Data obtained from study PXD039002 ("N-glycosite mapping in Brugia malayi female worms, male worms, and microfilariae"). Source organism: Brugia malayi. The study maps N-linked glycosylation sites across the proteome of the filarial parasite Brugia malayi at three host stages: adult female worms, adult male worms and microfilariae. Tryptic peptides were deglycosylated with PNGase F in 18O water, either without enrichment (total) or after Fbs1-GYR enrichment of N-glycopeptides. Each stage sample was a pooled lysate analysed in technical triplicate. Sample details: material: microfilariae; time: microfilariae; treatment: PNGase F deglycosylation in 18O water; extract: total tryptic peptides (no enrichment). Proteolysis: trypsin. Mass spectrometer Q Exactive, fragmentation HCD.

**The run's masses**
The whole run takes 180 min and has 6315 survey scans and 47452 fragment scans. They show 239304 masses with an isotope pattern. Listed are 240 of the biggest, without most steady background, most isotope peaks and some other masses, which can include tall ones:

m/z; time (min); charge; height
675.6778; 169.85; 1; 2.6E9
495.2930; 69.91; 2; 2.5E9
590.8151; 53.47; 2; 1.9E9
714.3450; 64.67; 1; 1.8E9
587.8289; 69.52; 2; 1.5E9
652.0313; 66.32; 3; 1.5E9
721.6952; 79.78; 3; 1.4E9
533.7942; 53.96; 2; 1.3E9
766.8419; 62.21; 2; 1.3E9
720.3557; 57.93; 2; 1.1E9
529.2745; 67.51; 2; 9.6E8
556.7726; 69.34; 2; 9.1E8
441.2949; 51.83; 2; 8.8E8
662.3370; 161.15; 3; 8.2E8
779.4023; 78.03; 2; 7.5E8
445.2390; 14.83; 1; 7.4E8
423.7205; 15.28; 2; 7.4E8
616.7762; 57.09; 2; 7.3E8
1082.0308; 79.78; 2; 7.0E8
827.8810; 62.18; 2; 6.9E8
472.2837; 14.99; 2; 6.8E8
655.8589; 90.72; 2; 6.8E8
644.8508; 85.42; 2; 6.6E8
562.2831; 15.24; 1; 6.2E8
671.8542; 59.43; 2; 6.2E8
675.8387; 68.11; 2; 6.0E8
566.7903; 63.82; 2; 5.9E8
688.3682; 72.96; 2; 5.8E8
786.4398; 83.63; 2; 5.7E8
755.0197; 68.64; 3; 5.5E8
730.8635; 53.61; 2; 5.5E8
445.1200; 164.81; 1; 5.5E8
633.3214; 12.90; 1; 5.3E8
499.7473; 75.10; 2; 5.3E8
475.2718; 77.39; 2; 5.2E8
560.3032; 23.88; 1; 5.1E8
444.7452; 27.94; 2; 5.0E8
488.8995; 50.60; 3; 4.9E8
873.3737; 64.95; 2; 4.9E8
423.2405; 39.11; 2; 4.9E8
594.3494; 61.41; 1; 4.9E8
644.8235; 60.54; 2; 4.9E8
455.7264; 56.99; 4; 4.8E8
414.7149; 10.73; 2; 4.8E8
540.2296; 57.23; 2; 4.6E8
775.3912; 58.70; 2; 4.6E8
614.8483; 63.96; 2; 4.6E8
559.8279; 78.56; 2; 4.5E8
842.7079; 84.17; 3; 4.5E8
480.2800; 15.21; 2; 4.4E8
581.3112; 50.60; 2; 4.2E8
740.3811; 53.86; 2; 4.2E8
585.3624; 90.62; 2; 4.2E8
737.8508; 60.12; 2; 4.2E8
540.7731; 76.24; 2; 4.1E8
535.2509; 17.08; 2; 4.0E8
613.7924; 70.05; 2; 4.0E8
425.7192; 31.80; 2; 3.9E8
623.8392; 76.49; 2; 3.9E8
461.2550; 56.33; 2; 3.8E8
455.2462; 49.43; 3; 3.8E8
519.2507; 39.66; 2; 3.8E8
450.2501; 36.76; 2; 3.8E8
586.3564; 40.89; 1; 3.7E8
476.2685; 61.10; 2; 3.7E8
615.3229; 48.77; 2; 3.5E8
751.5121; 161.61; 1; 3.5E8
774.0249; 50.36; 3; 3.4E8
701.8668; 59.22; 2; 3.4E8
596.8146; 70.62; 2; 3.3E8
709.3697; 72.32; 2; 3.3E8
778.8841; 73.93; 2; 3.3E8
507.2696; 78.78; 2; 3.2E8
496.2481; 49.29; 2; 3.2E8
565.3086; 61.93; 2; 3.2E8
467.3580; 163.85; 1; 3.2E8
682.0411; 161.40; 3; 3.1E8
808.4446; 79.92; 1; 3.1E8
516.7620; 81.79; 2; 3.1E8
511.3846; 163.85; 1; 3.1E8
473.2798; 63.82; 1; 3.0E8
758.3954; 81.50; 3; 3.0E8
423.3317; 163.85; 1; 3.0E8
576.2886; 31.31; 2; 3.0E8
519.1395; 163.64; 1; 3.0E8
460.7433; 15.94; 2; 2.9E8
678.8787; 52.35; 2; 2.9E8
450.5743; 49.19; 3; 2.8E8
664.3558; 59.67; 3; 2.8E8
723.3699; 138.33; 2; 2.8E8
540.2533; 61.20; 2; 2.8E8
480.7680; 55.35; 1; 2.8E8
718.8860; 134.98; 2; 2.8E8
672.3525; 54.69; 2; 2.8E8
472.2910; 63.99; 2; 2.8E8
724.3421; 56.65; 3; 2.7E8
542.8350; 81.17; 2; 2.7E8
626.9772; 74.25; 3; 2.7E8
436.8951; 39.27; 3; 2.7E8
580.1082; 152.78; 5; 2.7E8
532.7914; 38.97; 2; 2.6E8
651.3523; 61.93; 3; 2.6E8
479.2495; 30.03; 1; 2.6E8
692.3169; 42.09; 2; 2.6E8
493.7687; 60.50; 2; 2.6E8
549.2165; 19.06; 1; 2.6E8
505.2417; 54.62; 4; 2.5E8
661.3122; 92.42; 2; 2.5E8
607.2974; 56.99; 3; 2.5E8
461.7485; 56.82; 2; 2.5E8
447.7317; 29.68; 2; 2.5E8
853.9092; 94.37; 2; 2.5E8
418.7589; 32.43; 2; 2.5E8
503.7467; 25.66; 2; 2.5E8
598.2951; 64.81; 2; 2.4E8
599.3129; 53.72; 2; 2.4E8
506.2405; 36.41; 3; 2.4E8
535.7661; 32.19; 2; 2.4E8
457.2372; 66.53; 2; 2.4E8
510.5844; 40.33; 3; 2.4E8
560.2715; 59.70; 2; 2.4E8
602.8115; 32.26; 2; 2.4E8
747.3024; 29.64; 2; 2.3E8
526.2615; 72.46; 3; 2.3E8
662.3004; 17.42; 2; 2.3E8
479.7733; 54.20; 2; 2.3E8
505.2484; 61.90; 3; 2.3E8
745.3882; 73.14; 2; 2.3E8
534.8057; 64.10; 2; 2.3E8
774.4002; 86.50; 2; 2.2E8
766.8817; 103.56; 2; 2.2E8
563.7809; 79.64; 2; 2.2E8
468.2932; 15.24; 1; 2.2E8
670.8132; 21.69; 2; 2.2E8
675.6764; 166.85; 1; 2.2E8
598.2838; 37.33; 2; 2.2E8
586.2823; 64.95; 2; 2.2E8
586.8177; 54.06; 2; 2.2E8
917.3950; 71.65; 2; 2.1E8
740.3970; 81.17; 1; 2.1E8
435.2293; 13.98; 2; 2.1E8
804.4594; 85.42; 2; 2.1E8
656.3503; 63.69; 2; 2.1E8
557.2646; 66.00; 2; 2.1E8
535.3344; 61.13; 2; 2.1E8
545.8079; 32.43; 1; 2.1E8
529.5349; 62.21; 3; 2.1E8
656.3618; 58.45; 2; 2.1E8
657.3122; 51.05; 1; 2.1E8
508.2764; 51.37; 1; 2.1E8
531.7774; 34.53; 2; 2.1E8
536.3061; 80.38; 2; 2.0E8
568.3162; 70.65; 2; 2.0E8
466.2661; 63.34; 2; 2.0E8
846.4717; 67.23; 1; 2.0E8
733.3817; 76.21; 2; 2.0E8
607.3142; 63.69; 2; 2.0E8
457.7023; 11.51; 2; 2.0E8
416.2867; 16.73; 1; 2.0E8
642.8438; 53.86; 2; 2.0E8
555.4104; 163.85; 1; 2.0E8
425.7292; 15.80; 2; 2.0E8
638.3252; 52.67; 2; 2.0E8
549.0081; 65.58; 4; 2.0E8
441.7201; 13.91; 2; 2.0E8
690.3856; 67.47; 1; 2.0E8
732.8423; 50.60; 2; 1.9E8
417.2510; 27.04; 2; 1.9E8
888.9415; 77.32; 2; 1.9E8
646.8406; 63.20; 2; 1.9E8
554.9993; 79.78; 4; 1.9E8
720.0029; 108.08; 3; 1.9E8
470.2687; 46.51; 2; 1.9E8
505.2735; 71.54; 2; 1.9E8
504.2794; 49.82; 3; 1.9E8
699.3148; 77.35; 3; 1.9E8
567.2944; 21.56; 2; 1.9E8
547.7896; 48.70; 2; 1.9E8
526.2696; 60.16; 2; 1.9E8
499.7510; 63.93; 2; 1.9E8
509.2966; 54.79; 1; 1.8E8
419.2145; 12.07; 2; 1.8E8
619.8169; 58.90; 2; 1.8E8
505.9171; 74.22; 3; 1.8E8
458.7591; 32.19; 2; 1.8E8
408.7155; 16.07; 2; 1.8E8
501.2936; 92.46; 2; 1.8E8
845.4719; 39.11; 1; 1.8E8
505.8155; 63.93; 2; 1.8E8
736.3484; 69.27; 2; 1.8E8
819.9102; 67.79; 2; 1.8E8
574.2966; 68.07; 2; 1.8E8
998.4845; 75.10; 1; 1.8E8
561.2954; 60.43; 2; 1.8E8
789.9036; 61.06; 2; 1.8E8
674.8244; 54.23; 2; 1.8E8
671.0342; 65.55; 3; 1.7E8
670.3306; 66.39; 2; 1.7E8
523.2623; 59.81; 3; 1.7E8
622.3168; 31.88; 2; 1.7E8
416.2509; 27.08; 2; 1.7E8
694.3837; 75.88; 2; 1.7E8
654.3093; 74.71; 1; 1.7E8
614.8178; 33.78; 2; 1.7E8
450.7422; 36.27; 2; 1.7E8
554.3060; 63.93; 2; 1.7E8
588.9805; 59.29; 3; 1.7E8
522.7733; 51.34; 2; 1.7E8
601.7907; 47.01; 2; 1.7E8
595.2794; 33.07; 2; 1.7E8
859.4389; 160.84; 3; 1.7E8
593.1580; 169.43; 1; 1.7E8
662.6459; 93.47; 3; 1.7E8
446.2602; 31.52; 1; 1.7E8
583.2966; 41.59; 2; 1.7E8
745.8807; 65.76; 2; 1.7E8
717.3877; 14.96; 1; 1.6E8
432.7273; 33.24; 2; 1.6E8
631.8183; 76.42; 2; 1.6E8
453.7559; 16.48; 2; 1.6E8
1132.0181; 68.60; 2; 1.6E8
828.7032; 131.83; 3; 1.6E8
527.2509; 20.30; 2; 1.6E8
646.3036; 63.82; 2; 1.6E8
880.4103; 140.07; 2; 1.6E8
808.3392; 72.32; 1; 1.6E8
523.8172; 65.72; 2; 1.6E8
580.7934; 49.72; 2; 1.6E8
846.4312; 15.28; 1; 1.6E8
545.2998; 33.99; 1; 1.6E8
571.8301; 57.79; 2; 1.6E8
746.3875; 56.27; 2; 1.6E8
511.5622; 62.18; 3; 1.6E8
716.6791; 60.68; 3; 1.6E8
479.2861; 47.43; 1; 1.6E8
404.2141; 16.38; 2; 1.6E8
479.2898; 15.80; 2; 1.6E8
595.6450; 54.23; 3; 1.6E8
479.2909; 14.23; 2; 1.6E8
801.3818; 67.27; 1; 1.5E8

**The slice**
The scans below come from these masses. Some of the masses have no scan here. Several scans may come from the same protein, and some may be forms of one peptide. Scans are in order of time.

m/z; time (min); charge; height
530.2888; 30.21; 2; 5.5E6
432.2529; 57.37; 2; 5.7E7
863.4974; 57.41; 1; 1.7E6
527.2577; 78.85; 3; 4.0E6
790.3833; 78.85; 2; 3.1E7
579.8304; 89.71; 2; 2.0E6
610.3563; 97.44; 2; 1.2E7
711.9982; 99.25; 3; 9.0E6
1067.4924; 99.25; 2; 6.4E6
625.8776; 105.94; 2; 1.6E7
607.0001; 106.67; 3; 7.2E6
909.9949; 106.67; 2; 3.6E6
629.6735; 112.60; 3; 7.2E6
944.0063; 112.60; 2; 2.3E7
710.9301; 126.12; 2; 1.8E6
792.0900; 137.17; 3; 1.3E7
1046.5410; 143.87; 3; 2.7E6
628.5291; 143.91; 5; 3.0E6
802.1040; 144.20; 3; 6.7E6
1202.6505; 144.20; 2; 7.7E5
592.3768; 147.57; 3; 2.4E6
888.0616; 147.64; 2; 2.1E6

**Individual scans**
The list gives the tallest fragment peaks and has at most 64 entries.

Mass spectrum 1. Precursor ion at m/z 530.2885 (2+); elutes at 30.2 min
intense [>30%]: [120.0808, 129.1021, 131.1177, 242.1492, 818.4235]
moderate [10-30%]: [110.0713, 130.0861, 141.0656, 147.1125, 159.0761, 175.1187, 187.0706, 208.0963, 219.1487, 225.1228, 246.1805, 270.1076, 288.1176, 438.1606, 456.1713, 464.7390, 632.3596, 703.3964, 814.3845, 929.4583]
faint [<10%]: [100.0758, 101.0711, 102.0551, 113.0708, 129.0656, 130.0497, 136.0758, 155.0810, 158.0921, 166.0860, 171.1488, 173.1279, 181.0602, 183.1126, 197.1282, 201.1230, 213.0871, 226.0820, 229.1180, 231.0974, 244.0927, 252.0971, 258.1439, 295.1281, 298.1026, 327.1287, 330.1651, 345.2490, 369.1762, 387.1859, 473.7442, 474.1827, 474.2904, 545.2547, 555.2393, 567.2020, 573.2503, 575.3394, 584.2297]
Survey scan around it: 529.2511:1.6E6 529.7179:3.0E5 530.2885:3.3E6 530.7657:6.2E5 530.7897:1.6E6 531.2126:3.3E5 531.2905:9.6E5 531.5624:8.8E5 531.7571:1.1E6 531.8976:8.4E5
Matched peaks: 147.1125 y1; 246.1805 y2; 345.2490 y3; 474.2904 y4; 575.3394 y5; 632.3596 y6; 703.3964 y7; 818.4235 y8; 473.7442 y9^2; 242.1492 b2; 814.3845 b8; 129.1021 y1-H2O; 130.0861 y1-NH3; 929.4583 y9-NH3; 464.7390 y9-H2O^2; 225.1228 b2-NH3; 244.0927 int(N[Deamidated]AG); 270.1076 int(GTE-H2O); 288.1176 int(GTE); 330.1651 int(TEV); 387.1859 int(GTEV); 101.0711 immonium Q; 102.0551 immonium E
Peptide candidates:
#1 IQN[Deamidated]AGTEVVK: secure
Source protein: Malate dehydrogenase (bma-mdh-2, A0A0H5SP26)

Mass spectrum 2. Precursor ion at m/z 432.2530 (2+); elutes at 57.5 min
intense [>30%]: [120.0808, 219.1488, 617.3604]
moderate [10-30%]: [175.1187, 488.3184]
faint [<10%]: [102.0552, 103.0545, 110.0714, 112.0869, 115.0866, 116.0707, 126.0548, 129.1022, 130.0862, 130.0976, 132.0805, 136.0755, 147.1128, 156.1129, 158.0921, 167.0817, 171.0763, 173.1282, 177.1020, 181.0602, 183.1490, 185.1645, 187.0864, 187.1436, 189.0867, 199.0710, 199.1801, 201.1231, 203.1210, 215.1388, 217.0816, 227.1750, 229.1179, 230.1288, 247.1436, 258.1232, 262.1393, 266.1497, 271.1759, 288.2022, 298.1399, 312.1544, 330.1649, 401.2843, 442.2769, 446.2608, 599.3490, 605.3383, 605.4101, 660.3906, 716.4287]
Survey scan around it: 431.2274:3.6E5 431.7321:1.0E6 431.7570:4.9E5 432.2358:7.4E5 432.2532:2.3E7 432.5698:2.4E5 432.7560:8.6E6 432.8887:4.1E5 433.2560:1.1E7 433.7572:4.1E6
Matched peaks: 175.1187 y1; 288.2022 y2; 401.2843 y3; 488.3184 y4; 617.3604 y5; 716.4287 y6; 247.1436 b2; 158.0921 y1-NH3; 271.1759 y2-NH3; 599.3490 y5-H2O; 219.1488 a2; 173.1282 int(SL-CO); 189.0867 int(ES-CO); 199.0710 int(ES-H2O); 199.1801 int(LL-CO); 201.1231 int(SL); 217.0816 int(ES); 227.1750 int(LL); 229.1179 int(VE); 312.1544 int(ESL-H2O); 330.1649 int(ESL); 102.0552 immonium E; 112.0869 immonium R-NH3; 120.0808 immonium F
Peptide candidates:
#1 FVESLLR: secure
Source protein: Malate dehydrogenase (bma-mdh-2, A0A0H5SP26)

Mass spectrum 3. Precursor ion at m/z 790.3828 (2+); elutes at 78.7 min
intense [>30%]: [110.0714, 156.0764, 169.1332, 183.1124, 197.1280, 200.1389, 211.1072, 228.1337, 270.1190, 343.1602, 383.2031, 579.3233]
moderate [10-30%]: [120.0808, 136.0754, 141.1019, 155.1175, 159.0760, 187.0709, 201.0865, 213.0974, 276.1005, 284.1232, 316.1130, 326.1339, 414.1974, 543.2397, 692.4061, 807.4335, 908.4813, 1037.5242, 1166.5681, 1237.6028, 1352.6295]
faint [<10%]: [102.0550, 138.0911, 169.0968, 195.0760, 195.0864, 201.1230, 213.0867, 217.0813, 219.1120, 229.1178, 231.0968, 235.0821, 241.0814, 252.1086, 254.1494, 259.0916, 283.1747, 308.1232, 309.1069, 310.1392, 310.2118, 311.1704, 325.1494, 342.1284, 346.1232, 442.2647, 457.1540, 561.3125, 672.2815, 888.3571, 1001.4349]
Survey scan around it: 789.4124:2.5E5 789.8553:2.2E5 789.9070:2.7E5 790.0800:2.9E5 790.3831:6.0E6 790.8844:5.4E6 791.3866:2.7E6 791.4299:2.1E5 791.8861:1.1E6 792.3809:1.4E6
Matched peaks: 156.0764 y1; 213.0974 y2; 270.1190 y3; 383.2031 y4; 579.3233 y6; 692.4061 y7; 807.4335 y8; 908.4813 y9; 1037.5242 y10; 1166.5681 y11; 1237.6028 y12; 1352.6295 y13; 228.1337 b2; 343.1602 b3; 414.1974 b4; 543.2397 b5; 672.2815 b6; 888.3571 b8; 1001.4349 b9; 195.0864 y2-H2O; 252.1086 y3-H2O; 211.1072 b2-NH3; 325.1494 b3-H2O; 326.1339 b3-NH3; 200.1389 a2; 159.0760 int(DA-CO); 169.1332 int(PV-CO); 187.0709 int(DA); 197.1280 int(PV); 201.0865 int(AE); 201.1230 int(LD-CO); 213.0867 int(ET-H2O); 217.0813 int(TD); 229.1178 int(LD); 231.0968 int(ET); 241.0814 int(EE-H2O); 259.0916 int(EE); 310.2118 int(IPV); 316.1130 int(DAE); 346.1232 int(ETD); 102.0550 immonium E; 110.0714 immonium H
Peptide candidates:
#1 NLDAEETDIPVIGGH: secure
Source protein: Malate dehydrogenase (bma-mdh-2, A0A0H5SP26)

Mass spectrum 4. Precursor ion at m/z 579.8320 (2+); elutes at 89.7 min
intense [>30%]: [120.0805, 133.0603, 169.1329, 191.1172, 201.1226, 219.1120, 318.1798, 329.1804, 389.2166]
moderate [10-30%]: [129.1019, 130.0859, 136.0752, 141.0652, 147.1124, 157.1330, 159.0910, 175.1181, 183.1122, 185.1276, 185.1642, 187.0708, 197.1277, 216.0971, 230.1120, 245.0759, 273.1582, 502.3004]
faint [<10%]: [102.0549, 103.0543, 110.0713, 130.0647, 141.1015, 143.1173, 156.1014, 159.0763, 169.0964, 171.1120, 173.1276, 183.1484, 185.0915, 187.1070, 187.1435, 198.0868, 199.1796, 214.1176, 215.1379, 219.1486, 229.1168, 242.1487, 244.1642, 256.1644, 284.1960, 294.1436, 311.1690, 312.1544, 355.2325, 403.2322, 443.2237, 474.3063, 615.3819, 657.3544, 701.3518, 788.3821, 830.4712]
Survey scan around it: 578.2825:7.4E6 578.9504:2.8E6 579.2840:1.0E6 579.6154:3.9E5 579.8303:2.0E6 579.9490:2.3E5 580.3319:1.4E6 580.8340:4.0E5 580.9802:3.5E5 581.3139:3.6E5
Matched peaks: 133.0603 y1; 329.1804 y3; 443.2237 y4; 657.3544 y6; 219.1120 b2; 318.1798 b3; 389.2166 b4; 502.3004 b5; 615.3819 b6; 830.4712 b8; 214.1176 y2-H2O; 311.1690 y3-H2O; 312.1544 y3-NH3; 191.1172 a2; 474.3063 a5; 143.1173 int(VA-CO); 157.1330 int(AI-CO); 169.1329 int(PV-CO); 171.1120 int(VA); 185.1276 int(AI); 187.1435 int(IT-CO); 197.1277 int(PV); 198.0868 int(TN-H2O); 215.1379 int(IT); 216.0971 int(TN); 284.1960 int(VAI); 120.0805 immonium F
Peptide candidates:
#1 AFVAIITNPVN: secure
Source protein: Malate dehydrogenase (bma-mdh-2, A0A0H5SP26)

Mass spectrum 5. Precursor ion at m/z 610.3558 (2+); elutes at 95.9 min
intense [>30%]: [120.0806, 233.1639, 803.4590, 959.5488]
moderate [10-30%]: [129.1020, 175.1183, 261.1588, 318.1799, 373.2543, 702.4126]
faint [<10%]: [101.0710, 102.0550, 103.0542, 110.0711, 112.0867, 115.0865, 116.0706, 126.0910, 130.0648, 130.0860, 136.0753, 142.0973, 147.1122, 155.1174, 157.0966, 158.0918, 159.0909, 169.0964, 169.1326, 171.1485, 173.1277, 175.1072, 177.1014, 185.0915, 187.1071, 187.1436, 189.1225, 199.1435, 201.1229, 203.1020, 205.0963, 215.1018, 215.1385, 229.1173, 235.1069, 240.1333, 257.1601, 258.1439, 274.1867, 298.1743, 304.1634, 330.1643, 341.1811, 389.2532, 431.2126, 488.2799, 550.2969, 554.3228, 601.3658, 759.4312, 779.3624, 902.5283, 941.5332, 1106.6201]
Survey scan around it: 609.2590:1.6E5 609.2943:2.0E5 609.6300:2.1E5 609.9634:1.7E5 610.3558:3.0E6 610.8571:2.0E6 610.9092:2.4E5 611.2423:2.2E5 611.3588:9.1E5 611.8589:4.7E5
Matched peaks: 175.1183 y1; 274.1867 y2; 373.2543 y3; 488.2799 y4; 601.3658 y5; 702.4126 y6; 803.4590 y7; 902.5283 y8; 959.5488 y9; 1106.6201 y10; 261.1588 b2; 318.1799 b3; 158.0918 y1-NH3; 257.1601 y2-NH3; 941.5332 y9-H2O; 233.1639 a2; 129.1020 int(GV-CO); 157.0966 int(GV); 171.1485 int(VV-CO); 173.1277 int(VT-CO); 175.1072 int(TT-CO); 177.1014 int(FG-CO); 185.0915 int(TT-H2O); 187.1071 int(DV-CO); 187.1436 int(TL-CO); 199.1435 int(VV); 201.1229 int(VT); 203.1020 int(TT); 205.0963 int(FG); 215.1018 int(DV); 215.1385 int(TL); 229.1173 int(LD); 240.1333 int(GVT-H2O); 258.1439 int(GVT); 304.1634 int(FGV); 330.1643 int(TLD); 431.2126 int(TTLD); 112.0867 immonium R-NH3; 120.0806 immonium F
Peptide candidates:
#1 IFGVTTLDVVR: secure
Source protein: Malate dehydrogenase (bma-mdh-2, A0A0H5SP26)

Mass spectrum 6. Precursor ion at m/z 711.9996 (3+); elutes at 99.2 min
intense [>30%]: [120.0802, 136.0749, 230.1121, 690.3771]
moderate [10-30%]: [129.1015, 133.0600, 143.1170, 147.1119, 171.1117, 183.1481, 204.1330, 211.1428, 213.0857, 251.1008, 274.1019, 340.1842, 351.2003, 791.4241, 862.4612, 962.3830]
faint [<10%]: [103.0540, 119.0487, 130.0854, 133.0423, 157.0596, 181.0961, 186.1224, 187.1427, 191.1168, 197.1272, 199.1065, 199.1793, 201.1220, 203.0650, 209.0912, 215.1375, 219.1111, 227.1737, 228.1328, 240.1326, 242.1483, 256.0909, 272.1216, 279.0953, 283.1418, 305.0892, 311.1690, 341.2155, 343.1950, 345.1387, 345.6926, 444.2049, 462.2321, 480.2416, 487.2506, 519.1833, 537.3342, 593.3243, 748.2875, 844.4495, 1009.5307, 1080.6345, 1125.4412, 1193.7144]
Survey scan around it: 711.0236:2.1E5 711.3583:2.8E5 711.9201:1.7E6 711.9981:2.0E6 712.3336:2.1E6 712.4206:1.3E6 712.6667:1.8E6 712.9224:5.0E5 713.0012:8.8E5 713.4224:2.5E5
Matched peaks: 147.1119 y1; 204.1330 y2; 351.2003 y3; 480.2416 y4; 593.3243 y5; 690.3771 y6; 345.6926 y6^2; 791.4241 y7; 862.4612 y8; 1009.5307 y9; 171.1117 b2; 444.2049 b5; 748.2875 b8; 962.3830 b10; 1125.4412 b11; 129.1015 y1-H2O; 130.0854 y1-NH3; 186.1224 y2-H2O; 462.2321 y4-H2O; 844.4495 y8-H2O; 240.1326 b3-H2O; 143.1170 a2; 181.0961 int(TP-H2O); 183.1481 int(PL-CO); 191.1168 int(FA-CO); 199.1065 int(TP); 203.0650 int(SD); 211.1428 int(PL); 219.1111 int(FA); 251.1008 int(DY-CO); 256.0909 int(ASD-H2O); 272.1216 int(GVD); 274.1019 int(ASD); 279.0953 int(DY); 305.0892 int(C[Carbamidomethyl]SG); 340.1842 int(PLE); 345.1387 int(ASDA); 487.2506 int(PLEF); 120.0802 immonium F; 133.0423 immonium C(cam); 136.0749 immonium Y
Peptide candidates:
#1 VASDAC[Carbamidomethyl]SGVDYFATPLEFGK: secure
Source protein: Malate dehydrogenase (bma-mdh-2, A0A0H5SP26)

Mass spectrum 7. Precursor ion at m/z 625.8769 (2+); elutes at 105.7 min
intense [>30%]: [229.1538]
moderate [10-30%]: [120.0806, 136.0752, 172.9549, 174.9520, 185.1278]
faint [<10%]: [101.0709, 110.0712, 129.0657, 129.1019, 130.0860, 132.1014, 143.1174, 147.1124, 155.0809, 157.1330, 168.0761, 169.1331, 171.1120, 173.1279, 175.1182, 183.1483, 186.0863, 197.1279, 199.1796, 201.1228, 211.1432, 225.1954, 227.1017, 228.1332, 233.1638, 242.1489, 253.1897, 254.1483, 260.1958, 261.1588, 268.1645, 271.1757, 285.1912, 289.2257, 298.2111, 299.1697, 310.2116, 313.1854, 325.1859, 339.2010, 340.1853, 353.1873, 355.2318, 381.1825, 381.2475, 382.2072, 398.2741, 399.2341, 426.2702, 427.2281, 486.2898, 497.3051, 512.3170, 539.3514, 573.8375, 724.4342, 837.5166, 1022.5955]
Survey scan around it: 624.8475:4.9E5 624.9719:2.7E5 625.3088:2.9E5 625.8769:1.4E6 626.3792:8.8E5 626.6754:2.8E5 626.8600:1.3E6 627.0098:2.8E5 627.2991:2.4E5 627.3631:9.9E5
Matched peaks: 132.1014 y1; 229.1538 y2; 185.1278 b2; 298.2111 b3; 539.3514 b6; 724.4342 b9; 837.5166 b10; 1022.5955 b12; 211.1432 y2-H2O; 339.2010 y3-H2O; 340.1853 y3-NH3; 157.1330 a2; 186.0863 int(AGG); 228.1332 int(GGI); 242.1489 int(LGA); 299.1697 int(IGQ); 313.1854 int(LGAA); 355.2318 int(ALLG); 101.0709 immonium Q
Peptide candidates:
#1 IALLGAAGGIGQPL: secure
Source protein: Malate dehydrogenase (bma-mdh-2, A0A0H5SP26)

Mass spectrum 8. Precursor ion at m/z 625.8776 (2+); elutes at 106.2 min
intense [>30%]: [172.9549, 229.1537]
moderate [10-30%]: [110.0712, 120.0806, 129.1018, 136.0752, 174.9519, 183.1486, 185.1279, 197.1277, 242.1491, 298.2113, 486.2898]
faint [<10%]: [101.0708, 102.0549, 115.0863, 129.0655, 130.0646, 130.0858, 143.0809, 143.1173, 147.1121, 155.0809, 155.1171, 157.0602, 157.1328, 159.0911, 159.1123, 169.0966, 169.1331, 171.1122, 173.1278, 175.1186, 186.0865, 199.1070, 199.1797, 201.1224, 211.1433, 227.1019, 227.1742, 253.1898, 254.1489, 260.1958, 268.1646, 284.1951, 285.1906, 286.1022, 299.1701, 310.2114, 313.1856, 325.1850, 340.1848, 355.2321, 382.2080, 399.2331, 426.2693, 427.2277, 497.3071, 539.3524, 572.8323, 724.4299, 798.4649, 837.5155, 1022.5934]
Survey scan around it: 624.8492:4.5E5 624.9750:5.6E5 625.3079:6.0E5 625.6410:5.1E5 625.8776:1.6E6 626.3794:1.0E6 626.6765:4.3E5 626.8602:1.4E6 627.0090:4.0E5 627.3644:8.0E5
Same precursor as scan 7. Shared peaks include scan 7's b2, b3, b6, b9, b10, b12 and y2.
Matched peaks: 229.1537 y2; 185.1279 b2; 298.2113 b3; 539.3524 b6; 724.4299 b9; 837.5155 b10; 1022.5934 b12; 211.1433 y2-H2O; 340.1848 y3-NH3; 157.1328 a2; 186.0865 int(AGG); 242.1491 int(LGA); 284.1951 int(LLG); 299.1701 int(IGQ); 313.1856 int(LGAA); 355.2321 int(ALLG); 101.0708 immonium Q
Peptide candidates:
#1 IALLGAAGGIGQPL: probable
Source protein: Malate dehydrogenase (bma-mdh-2, A0A0H5SP26)

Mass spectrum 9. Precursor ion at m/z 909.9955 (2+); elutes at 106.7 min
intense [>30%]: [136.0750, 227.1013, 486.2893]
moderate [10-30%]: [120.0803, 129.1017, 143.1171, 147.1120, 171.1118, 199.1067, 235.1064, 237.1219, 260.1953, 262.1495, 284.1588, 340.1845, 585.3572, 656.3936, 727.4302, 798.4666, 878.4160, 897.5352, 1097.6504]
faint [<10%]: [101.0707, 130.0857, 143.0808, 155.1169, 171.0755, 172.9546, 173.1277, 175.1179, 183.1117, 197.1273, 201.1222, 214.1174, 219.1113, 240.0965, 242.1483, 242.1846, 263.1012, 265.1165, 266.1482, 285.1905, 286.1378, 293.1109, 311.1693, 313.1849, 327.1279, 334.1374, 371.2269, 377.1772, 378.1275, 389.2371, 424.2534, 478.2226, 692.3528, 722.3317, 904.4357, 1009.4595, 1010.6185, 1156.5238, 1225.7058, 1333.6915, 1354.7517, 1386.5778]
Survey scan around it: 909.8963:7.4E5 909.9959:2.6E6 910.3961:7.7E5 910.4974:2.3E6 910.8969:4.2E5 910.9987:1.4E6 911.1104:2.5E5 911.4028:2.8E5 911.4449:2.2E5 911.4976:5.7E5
Matched peaks: 147.1120 y1; 260.1953 y2; 389.2371 y3; 486.2893 y4; 585.3572 y5; 656.3936 y6; 727.4302 y7; 798.4666 y8; 897.5352 y9; 1010.6185 y10; 1097.6504 y11; 1225.7058 y12; 1354.7517 y13; 201.1222 b2; 722.3317 b6; 1333.6915 b13; 129.1017 y1-H2O; 130.0857 y1-NH3; 242.1846 y2-H2O; 371.2269 y3-H2O; 183.1117 b2-H2O; 284.1588 b3-H2O; 904.4357 b8-H2O; 173.1277 a2; 143.0808 int(AA); 197.1273 int(VP); 199.1067 int(PE-CO); 214.1174 int(AAA); 227.1013 int(PE); 237.1219 int(TY-CO); 242.1483 int(VAA); 265.1165 int(TY); 293.1109 int(YE); 313.1849 int(VAAA); 340.1845 int(PEL); 101.0707 immonium Q; 136.0750 immonium Y
Peptide candidates:
#1 LSTYEQSLVAAAVPELK: secure
Source protein: Malate dehydrogenase (bma-mdh-2, A0A0H5SP26)
Probably co-isolated: GLDFDDFMGETITDSR (2+, m/z 909.90): 171.1118 b2; 175.1179 y1; 262.1495 y2; 286.1378 b3; 377.1772 y3; 478.2226 y4; 692.3528 y6; 878.4160 y8; 1009.4595 y9; 1156.5238 y10; 1386.5778 y12

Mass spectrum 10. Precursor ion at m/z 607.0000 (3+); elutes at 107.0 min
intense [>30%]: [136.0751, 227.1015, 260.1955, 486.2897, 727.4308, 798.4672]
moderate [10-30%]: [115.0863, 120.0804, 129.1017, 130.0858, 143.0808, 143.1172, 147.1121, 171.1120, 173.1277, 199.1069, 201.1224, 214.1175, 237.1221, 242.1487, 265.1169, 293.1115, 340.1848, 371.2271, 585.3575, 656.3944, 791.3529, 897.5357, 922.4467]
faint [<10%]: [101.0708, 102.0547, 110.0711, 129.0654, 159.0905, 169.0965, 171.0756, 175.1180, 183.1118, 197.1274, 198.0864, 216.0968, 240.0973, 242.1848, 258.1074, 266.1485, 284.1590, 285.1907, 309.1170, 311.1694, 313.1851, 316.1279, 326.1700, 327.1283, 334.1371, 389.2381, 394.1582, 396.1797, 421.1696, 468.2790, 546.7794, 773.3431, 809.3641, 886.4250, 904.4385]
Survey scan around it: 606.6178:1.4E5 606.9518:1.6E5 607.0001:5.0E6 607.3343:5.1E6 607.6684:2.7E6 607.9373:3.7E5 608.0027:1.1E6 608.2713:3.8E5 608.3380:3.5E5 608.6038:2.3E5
The same neutral mass as scan 9, in a different charge state and at about the same time. Shared peaks include that scan's y2, y3, y4, y5, y6, y7, y8 and y9.
Matched peaks: 147.1121 y1; 260.1955 y2; 389.2381 y3; 486.2897 y4; 585.3575 y5; 656.3944 y6; 727.4308 y7; 798.4672 y8; 897.5357 y9; 201.1224 b2; 809.3641 b7; 922.4467 b8; 129.1017 y1-H2O; 130.0858 y1-NH3; 242.1848 y2-H2O; 371.2271 y3-H2O; 468.2790 y4-H2O; 183.1118 b2-H2O; 284.1590 b3-H2O; 791.3529 b7-H2O; 904.4385 b8-H2O; 173.1277 a2; 115.0863 int(AA-CO); 143.0808 int(AA); 143.1172 int(VA-CO); 171.1120 int(VA); 197.1274 int(VP); 198.0864 int(QS-H2O); 199.1069 int(PE-CO); 214.1175 int(AAA); 216.0968 int(QS); 227.1015 int(PE); 237.1221 int(TY-CO); 240.0973 int(EQ-H2O); 242.1487 int(VAA); 258.1074 int(EQ); 265.1169 int(TY); 293.1115 int(YE); 313.1851 int(VAAA); 326.1700 int(VPE); 340.1848 int(PEL); 394.1582 int(TYE); 421.1696 int(YEQ); 101.0708 immonium Q; 102.0547 immonium E; 136.0751 immonium Y
Peptide candidates:
#1 LSTYEQSLVAAAVPELK: secure
Source protein: Malate dehydrogenase (bma-mdh-2, A0A0H5SP26)

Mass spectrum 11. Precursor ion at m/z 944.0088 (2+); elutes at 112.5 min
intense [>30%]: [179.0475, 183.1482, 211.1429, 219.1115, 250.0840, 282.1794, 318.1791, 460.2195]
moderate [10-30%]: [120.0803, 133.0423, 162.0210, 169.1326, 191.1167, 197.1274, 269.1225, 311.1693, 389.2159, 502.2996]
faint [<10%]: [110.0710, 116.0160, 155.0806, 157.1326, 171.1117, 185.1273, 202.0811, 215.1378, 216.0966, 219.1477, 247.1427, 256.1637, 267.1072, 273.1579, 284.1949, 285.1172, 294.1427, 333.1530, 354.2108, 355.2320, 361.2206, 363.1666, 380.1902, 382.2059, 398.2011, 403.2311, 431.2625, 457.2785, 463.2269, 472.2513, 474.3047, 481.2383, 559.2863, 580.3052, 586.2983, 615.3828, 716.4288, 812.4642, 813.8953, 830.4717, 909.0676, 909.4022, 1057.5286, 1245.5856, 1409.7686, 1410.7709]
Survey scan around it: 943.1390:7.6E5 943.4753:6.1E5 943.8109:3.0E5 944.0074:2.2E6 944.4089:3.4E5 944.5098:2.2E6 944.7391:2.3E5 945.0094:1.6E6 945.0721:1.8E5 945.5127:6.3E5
Compared with scan 4, the neutral mass is about 728.35 Da heavier. The peaks in common include scan 4's b2, b3, b4, b5, b6 and b8. Shifted by that mass: scan 4's y3 to 1057.5286 (y10 here).
Matched peaks: 179.0475 y1; 250.0840 y2; 363.1666 y3; 460.2195 y4; 559.2863 y5; 1057.5286 y10; 219.1115 b2; 318.1791 b3; 389.2159 b4; 502.2996 b5; 615.3828 b6; 716.4288 b7; 830.4717 b8; 812.4642 b8-H2O; 1409.7686 b14-H2O; 191.1167 a2; 361.2206 a4; 474.3047 a5; 157.1326 int(AI-CO); 169.1326 int(PV-CO); 171.1117 int(VA); 183.1482 int(PI-CO); 185.1273 int(AI); 197.1274 int(PV); 202.0811 int(NS); 211.1429 int(PI); 215.1378 int(IT); 216.0966 int(TN); 219.1477 int(FV-CO); 247.1427 int(FV); 282.1794 int(PIA); 284.1949 int(VAI); 311.1693 int(NPV); 398.2011 int(PVNS); 431.2625 int(FVAI); 120.0803 immonium F; 133.0423 immonium C(cam); 1410.7709 b14-H2O isotope
Peptide candidates:
#1 AFVAIITNPVNSTVPIAC[Carbamidomethyl]: secure
Source protein: Malate dehydrogenase (bma-mdh-2, A0A0H5SP26)

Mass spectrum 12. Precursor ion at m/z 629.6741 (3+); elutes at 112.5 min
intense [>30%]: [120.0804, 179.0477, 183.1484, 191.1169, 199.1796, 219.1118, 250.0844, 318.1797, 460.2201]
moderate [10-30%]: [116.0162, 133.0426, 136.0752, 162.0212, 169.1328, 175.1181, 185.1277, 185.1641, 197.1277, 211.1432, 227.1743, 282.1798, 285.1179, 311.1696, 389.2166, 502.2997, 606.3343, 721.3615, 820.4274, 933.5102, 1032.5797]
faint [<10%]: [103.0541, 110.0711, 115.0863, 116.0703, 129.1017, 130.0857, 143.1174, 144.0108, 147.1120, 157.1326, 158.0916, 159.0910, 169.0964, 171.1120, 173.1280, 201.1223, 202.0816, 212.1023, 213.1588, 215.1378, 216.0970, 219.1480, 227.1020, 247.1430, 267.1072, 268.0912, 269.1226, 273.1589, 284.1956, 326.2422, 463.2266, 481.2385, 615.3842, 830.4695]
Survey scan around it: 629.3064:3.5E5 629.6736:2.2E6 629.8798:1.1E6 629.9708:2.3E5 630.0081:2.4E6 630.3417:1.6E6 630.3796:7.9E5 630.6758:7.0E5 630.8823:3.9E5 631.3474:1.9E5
Same neutral mass as scan 11, at another charge and at about the same time. Recurring here: scan 11's b3, b4, b5, b6, b8, y1, y2 and y4.
Matched peaks: 179.0477 y1; 250.0844 y2; 460.2201 y4; 219.1118 b2; 318.1797 b3; 389.2166 b4; 502.2997 b5; 615.3842 b6; 830.4695 b8; 191.1169 a2; 143.1174 int(VA-CO); 157.1326 int(AI-CO); 169.1328 int(PV-CO); 171.1120 int(VA); 173.1280 int(TV-CO); 183.1484 int(PI-CO); 185.1277 int(AI); 197.1277 int(PV); 199.1796 int(II-CO); 201.1223 int(TV); 202.0816 int(NS); 211.1432 int(PI); 212.1023 int(NP); 215.1378 int(IT); 216.0970 int(TN); 219.1480 int(FV-CO); 227.1743 int(II); 247.1430 int(FV); 282.1798 int(PIA); 284.1956 int(VAI); 311.1696 int(NPV); 120.0804 immonium F; 133.0426 immonium C(cam)
Peptide candidates:
#1 AFVAIITNPVNSTVPIAC[Carbamidomethyl]: secure
Source protein: Malate dehydrogenase (bma-mdh-2, A0A0H5SP26)

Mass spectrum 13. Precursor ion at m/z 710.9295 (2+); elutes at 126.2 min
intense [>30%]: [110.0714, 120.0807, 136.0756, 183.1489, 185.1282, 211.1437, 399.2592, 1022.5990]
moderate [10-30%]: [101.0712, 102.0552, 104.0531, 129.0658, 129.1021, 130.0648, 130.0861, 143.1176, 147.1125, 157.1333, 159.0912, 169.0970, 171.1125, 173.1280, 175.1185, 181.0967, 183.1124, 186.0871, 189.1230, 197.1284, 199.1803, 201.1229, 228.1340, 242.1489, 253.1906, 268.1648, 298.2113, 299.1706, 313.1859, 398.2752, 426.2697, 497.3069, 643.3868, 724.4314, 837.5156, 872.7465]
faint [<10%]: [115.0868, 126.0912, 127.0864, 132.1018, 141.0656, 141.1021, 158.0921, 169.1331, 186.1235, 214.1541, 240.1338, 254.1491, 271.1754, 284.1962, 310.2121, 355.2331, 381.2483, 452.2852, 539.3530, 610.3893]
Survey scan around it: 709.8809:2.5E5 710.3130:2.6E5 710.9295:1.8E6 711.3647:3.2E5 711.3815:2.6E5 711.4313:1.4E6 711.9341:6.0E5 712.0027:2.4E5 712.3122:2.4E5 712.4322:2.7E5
Compared with scan 8, this peptide measures about 170.10 Da heavier. Recurring here: scan 8's b2, b3, b6, b9, b10 and b12. Moved by the same mass: that scan's y2 to 399.2592 (y4 here).
Matched peaks: 132.1018 y1; 189.1230 y2; 399.2592 y4; 185.1282 b2; 298.2113 b3; 539.3530 b6; 610.3893 b7; 724.4314 b9; 837.5156 b10; 1022.5990 b12; 171.1125 y2-H2O; 284.1962 y3-H2O; 381.2483 y4-H2O; 157.1333 a2; 186.0871 int(AGG); 228.1340 int(GGI); 242.1489 int(LGA); 268.1648 int(PLG); 299.1706 int(IGQ); 313.1859 int(LGAA); 355.2331 int(ALLG); 101.0712 immonium Q
Peptide candidates:
#1 IALLGAAGGIGQPLGL: secure
Source protein: Malate dehydrogenase (bma-mdh-2, A0A0H5SP26)

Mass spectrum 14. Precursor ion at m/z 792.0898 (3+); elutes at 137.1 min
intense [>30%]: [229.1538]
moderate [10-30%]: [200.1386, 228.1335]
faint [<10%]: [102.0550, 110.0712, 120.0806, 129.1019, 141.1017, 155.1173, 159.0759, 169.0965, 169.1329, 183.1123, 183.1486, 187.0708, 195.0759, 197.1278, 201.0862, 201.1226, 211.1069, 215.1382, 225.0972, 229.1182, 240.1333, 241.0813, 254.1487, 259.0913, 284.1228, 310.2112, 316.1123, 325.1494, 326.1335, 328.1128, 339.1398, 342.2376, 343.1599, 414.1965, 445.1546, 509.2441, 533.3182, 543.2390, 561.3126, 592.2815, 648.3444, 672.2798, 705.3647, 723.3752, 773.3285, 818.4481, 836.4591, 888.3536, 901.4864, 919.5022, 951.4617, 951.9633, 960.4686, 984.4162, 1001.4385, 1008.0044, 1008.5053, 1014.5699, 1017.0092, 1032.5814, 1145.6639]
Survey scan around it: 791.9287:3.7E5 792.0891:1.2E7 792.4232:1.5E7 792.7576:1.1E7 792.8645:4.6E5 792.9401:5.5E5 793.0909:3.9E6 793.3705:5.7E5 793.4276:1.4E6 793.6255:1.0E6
Against scan 3, the neutral mass is about 794.50 Da heavier. Shared peaks include scan 3's b2, b3, b4, b5, b6, b8 and b9.
Matched peaks: 229.1538 y2; 342.2376 y3; 228.1335 b2; 343.1599 b3; 414.1965 b4; 543.2390 b5; 672.2798 b6; 773.3285 b7; 888.3536 b8; 1001.4385 b9; 960.4686 b19^2; 1017.0092 b20^2; 211.1069 b2-NH3; 325.1494 b3-H2O; 326.1335 b3-NH3; 984.4162 b9-NH3; 951.4617 b19-H2O^2; 1008.0044 b20-H2O^2; 1008.5053 b20-NH3^2; 200.1386 a2; 159.0759 int(DA-CO); 169.1329 int(PV-CO); 187.0708 int(DA); 197.1278 int(PV); 201.0862 int(AE); 201.1226 int(LD-CO); 215.1382 int(IT); 225.0972 int(HS); 229.1182 int(LD); 241.0813 int(EE-H2O); 259.0913 int(EE); 310.2112 int(IPV); 316.1123 int(DAE); 339.1398 int(GGHS); 445.1546 int(DAEE); 561.3126 int(PVIGGH); 102.0550 immonium E; 110.0712 immonium H; 951.9633 b19-H2O^2 isotope
Peptide candidates:
#1 NLDAEETDIPVIGGHSGITIIPL: secure
Source protein: Malate dehydrogenase (bma-mdh-2, A0A0H5SP26)

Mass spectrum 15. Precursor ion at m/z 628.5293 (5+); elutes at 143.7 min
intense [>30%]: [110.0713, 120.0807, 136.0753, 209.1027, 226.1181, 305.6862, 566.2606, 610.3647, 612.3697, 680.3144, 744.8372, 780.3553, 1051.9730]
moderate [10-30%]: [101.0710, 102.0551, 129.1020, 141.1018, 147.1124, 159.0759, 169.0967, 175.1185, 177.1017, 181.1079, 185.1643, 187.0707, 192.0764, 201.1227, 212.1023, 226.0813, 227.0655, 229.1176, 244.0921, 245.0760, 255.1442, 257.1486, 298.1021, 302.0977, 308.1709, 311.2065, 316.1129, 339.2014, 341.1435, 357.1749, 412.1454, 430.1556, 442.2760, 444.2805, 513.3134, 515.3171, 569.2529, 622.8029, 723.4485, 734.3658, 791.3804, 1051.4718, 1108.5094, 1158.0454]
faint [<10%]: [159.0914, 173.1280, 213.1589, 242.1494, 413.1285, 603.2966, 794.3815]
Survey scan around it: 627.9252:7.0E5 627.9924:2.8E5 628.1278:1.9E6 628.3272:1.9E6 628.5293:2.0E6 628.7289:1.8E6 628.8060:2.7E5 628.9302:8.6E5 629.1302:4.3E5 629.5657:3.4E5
Matched peaks: 175.1185 y1; 442.2760 y4; 513.3134 y5; 610.3647 y6; 305.6862 y6^2; 723.4485 y7; 209.1027 b2; 308.1709 b3; 603.2966 b6; 791.3804 b8; 566.2606 b11^2; 622.8029 b12^2; 680.3144 b13^2; 744.8372 b14^2; 780.3553 b15^2; 1051.4718 b20^2; 255.1442 y2-NH3; 181.1079 a2; 141.1018 int(PA-CO); 159.0759 int(TG); 169.0967 int(PA); 173.1280 int(VT-CO); 185.1643 int(IV-CO); 187.0707 int(DA); 201.1227 int(VT); 212.1023 int(PN); 213.1589 int(IV); 226.0813 int(NE-H2O); 226.1181 int(PAG); 227.0655 int(DE-H2O); 229.1176 int(LD); 242.1494 int(LQ); 244.0921 int(NE); 245.0760 int(DE); 298.1021 int(DEA-H2O); 302.0977 int(DAD); 316.1129 int(DEA); 339.2014 int(IPAG); 341.1435 int(PNE); 357.1749 int(NEL); 430.1556 int(QDAD); 569.2529 int(PNELD); 101.0710 immonium Q; 102.0551 immonium E; 110.0713 immonium H; 1051.9730 b20^2 isotope
Peptide candidates:
#1 AHVTGHTSPNELDEALQDADIVVIPAGLPR at M+3: secure
Source protein: Malate dehydrogenase (bma-mdh-2, A0A0H5SP26)

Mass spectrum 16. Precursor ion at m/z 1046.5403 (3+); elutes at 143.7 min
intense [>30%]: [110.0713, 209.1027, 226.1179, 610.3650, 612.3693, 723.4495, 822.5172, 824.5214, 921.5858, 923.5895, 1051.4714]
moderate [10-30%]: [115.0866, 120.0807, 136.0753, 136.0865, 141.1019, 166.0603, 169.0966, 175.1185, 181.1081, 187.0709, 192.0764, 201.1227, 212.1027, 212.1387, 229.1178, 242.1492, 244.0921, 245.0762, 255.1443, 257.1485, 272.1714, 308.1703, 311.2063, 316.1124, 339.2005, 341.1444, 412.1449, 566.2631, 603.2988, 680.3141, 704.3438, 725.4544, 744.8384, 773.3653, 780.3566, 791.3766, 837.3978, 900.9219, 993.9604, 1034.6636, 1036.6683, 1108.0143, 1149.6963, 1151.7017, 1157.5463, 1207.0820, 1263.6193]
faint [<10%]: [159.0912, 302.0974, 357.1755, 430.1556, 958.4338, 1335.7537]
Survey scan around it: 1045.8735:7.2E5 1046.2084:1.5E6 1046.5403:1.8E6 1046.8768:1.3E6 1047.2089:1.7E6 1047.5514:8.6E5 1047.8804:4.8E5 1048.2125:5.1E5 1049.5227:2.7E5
Matched peaks: 175.1185 y1; 272.1714 y2; 610.3650 y6; 723.4495 y7; 822.5172 y8; 921.5858 y9; 1034.6636 y10; 1149.6963 y11; 1335.7537 y13; 209.1027 b2; 308.1703 b3; 603.2988 b6; 704.3438 b7; 791.3766 b8; 566.2631 b11^2; 680.3141 b13^2; 744.8384 b14^2; 780.3566 b15^2; 900.9219 b17^2; 958.4338 b18^2; 993.9604 b19^2; 1051.4714 b20^2; 1108.0143 b21^2; 1157.5463 b22^2; 1207.0820 b23^2; 1263.6193 b24^2; 255.1443 y2-NH3; 773.3653 b8-H2O; 181.1081 a2; 141.1019 int(PA-CO); 169.0966 int(PA); 187.0709 int(DA); 201.1227 int(VT); 212.1027 int(PN); 226.1179 int(PAG); 229.1178 int(LD); 242.1492 int(LQ); 244.0921 int(NE); 245.0762 int(DE); 302.0974 int(DAD); 316.1124 int(DEA); 339.2005 int(IPAG); 341.1444 int(PNE); 357.1755 int(NEL); 430.1556 int(QDAD); 110.0713 immonium H
Peptide candidates:
#1 AHVTGHTSPNELDEALQDADIVVIPAGLPR at M+2: secure
Source protein: Malate dehydrogenase (bma-mdh-2, A0A0H5SP26)

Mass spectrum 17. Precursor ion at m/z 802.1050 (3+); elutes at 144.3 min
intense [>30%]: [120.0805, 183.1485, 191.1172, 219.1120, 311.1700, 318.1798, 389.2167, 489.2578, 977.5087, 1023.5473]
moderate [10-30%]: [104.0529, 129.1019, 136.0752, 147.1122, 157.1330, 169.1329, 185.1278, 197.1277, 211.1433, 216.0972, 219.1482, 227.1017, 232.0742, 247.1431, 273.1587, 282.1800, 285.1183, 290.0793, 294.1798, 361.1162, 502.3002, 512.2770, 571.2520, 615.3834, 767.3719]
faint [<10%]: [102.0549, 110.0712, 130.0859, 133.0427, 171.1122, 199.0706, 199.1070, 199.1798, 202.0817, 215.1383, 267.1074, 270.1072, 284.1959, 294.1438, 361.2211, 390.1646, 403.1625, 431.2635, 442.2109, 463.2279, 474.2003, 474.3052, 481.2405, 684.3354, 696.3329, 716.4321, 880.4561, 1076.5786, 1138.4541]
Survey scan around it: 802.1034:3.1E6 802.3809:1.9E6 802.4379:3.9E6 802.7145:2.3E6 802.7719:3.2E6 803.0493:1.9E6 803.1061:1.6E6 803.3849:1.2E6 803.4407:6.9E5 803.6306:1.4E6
Against scan 11, the neutral mass is about 517.29 Da heavier. Recurring here: that scan's b2, b3, b4, b5, b6 and b7. Shifted by that mass: scan 11's y1 to 696.3329 (y5 here), y2 to 767.3719 (y6 here), y3 to 880.4561 (y7 here), y4 to 977.5087 (y8 here), y5 to 1076.5786 (y9 here).
Matched peaks: 147.1122 y1; 294.1798 y2; 696.3329 y5; 767.3719 y6; 880.4561 y7; 977.5087 y8; 489.2578 y8^2; 1076.5786 y9; 219.1120 b2; 318.1798 b3; 389.2167 b4; 502.3002 b5; 615.3834 b6; 716.4321 b7; 129.1019 y1-H2O; 130.0859 y1-NH3; 191.1172 a2; 361.2211 a4; 474.3052 a5; 157.1330 int(AI-CO); 169.1329 int(PV-CO); 171.1122 int(VA); 183.1485 int(PI-CO); 185.1278 int(AI); 197.1277 int(PV); 202.0817 int(NS); 211.1433 int(PI); 215.1383 int(IT); 216.0972 int(TN); 219.1482 int(FV-CO); 232.0742 int(AC[Carbamidomethyl]); 247.1431 int(FV); 282.1800 int(PIA); 284.1959 int(VAI); 290.0793 int(C[Carbamidomethyl]E); 311.1700 int(NPV); 361.1162 int(AC[Carbamidomethyl]E); 403.1625 int(C[Carbamidomethyl]EI); 431.2635 int(FVAI); 442.2109 int(PIAC[Carbamidomethyl]); 474.2003 int(IAC[Carbamidomethyl]E); 571.2520 int(PIAC[Carbamidomethyl]E); 684.3354 int(PIAC[Carbamidomethyl]EI); 102.0549 immonium E; 120.0805 immonium F; 133.0427 immonium C(cam)
Peptide candidates:
#1 AFVAIITNPVNSTVPIAC[Carbamidomethyl]EIFK: secure
Source protein: Malate dehydrogenase (bma-mdh-2, A0A0H5SP26)

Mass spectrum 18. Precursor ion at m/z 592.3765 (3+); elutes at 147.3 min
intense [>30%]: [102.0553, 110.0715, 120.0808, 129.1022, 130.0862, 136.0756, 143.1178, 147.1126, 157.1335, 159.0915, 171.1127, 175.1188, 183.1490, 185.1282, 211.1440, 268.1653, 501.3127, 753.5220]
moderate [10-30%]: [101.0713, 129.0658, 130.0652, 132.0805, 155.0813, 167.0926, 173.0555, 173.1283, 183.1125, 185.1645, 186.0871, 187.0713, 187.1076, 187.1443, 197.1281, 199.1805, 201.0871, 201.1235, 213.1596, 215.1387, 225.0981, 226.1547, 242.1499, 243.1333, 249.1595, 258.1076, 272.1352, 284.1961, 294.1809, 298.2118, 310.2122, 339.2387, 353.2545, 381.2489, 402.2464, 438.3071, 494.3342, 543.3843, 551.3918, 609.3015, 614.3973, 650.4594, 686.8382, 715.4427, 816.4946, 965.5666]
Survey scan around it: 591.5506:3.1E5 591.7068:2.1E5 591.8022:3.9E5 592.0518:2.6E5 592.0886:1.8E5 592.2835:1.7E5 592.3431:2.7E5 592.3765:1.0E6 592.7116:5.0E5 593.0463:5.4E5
Relative to scan 13, this peptide measures about 354.26 Da heavier. The peaks in common include scan 13's b2 and b3. Moved by the same mass: that scan's y2 to 543.3843 (y5 here), y4 to 753.5220 (y7 here).
Matched peaks: 147.1126 y1; 187.1443 y3^2; 543.3843 y5; 753.5220 y7; 185.1282 b2; 298.2118 b3; 129.1022 y1-H2O; 130.0862 y1-NH3; 157.1335 a2; 101.0713 immonium Q
Peptide candidates:
#1 IALLGAAGGIGQPLGLLLK: probable
Source protein: Malate dehydrogenase (bma-mdh-2, A0A0H5SP26)

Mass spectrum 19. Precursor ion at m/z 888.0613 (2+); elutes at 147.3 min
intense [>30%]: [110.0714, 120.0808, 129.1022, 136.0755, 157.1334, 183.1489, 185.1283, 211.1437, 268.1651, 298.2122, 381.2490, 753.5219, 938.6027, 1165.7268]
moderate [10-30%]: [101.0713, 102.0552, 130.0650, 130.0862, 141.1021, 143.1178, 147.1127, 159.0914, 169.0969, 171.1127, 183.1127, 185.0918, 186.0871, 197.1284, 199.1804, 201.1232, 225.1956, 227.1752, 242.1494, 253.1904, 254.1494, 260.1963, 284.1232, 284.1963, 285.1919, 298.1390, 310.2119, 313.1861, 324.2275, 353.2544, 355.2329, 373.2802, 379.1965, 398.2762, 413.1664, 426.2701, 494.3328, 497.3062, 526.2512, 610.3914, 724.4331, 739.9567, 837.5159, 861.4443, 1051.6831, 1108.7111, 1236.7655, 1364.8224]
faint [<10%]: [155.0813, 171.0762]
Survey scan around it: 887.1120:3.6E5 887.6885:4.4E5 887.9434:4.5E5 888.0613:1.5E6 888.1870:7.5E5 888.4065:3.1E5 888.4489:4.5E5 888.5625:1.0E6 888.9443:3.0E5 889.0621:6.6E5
The same neutral mass as scan 18, in a different charge state and at about the same time. The peaks in common include scan 18's b2, b3, y1 and y7.
Matched peaks: 147.1127 y1; 260.1963 y2; 373.2802 y3; 753.5219 y7; 938.6027 y9; 1051.6831 y10; 1108.7111 y11; 1165.7268 y12; 1236.7655 y13; 1364.8224 y15; 185.1283 b2; 298.2122 b3; 610.3914 b7; 724.4331 b9; 837.5159 b10; 129.1022 y1-H2O; 130.0862 y1-NH3; 157.1334 a2; 186.0871 int(AGG); 242.1494 int(LGA); 268.1651 int(PLG); 284.1963 int(LLG); 313.1861 int(LGAA); 355.2329 int(ALLG); 381.2490 int(PLGL); 494.3328 int(PLGLL); 101.0713 immonium Q
Peptide candidates:
#1 IALLGAAGGIGQPLGLLLK: secure
Source protein: Malate dehydrogenase (bma-mdh-2, A0A0H5SP26)

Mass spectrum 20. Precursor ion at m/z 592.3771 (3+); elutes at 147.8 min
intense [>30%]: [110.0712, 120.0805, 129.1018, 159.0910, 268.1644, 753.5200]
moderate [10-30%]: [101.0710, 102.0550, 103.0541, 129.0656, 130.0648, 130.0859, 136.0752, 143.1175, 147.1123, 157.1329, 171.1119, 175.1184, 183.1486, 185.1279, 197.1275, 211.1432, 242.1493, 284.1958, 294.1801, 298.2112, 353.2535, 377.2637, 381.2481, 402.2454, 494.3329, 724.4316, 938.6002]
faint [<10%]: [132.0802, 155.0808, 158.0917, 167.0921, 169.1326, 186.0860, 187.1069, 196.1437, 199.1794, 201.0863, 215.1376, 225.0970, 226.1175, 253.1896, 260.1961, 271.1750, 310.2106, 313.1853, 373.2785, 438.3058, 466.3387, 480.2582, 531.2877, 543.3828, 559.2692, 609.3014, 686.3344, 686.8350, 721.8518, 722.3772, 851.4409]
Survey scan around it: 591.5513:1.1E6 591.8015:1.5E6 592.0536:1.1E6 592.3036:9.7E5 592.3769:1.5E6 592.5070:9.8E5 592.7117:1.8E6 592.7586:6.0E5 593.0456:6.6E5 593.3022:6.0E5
The same neutral mass as scan 19, in a different charge state and at about the same time. The peaks in common include scan 19's b2, b3, b9, y1, y2, y3, y7 and y9.
Matched peaks: 147.1123 y1; 260.1961 y2; 373.2785 y3; 543.3828 y5; 753.5200 y7; 377.2637 y7^2; 938.6002 y9; 185.1279 b2; 298.2112 b3; 724.4316 b9; 129.1018 y1-H2O; 130.0859 y1-NH3; 157.1329 a2; 101.0710 immonium Q
Peptide candidates:
#1 IALLGAAGGIGQPLGLLLK: secure
Source protein: Malate dehydrogenase (bma-mdh-2, A0A0H5SP26)

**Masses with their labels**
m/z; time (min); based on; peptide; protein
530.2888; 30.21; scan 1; IQN[Deamidated]AGTEVVK; bma-mdh-2
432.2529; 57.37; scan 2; FVESLLR; bma-mdh-2
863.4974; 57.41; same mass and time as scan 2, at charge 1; FVESLLR; bma-mdh-2
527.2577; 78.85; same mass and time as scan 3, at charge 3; NLDAEETDIPVIGGH; bma-mdh-2
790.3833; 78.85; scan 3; NLDAEETDIPVIGGH; bma-mdh-2
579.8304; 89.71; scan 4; AFVAIITNPVN; bma-mdh-2
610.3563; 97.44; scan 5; IFGVTTLDVVR; bma-mdh-2
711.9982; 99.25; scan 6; VASDAC[Carbamidomethyl]SGVDYFATPLEFGK; bma-mdh-2
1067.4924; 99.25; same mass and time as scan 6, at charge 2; VASDAC[Carbamidomethyl]SGVDYFATPLEFGK; bma-mdh-2
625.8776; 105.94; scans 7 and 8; IALLGAAGGIGQPL; bma-mdh-2
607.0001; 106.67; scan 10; LSTYEQSLVAAAVPELK; bma-mdh-2
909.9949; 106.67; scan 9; LSTYEQSLVAAAVPELK; bma-mdh-2
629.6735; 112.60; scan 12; AFVAIITNPVNSTVPIAC[Carbamidomethyl]; bma-mdh-2
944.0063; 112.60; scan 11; AFVAIITNPVNSTVPIAC[Carbamidomethyl]; bma-mdh-2
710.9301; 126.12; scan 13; IALLGAAGGIGQPLGL; bma-mdh-2
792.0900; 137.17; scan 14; NLDAEETDIPVIGGHSGITIIPL; bma-mdh-2
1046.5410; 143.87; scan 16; AHVTGHTSPNELDEALQDADIVVIPAGLPR at M+2; bma-mdh-2
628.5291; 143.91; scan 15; AHVTGHTSPNELDEALQDADIVVIPAGLPR at M+3; bma-mdh-2
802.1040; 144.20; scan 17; AFVAIITNPVNSTVPIAC[Carbamidomethyl]EIFK; bma-mdh-2
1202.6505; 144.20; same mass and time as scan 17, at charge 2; AFVAIITNPVNSTVPIAC[Carbamidomethyl]EIFK; bma-mdh-2
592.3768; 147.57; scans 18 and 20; IALLGAAGGIGQPLGLLLK; bma-mdh-2
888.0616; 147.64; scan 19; IALLGAAGGIGQPLGLLLK; bma-mdh-2

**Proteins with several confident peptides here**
- Scans 1, 2, 3, 4, 5, 6, 7, 8, 9, 10, 11, 12, 13, 14, 15, 16, 17, 18, 19 and 20: 14 peptides of Malate dehydrogenase (bma-mdh-2, A0A0H5SP26). These scans cover residues 69-87, 117-146, 177-198, 208-218, 228-250, 272-281, 300-306, 319-338 and 350-366 of its 378 residues.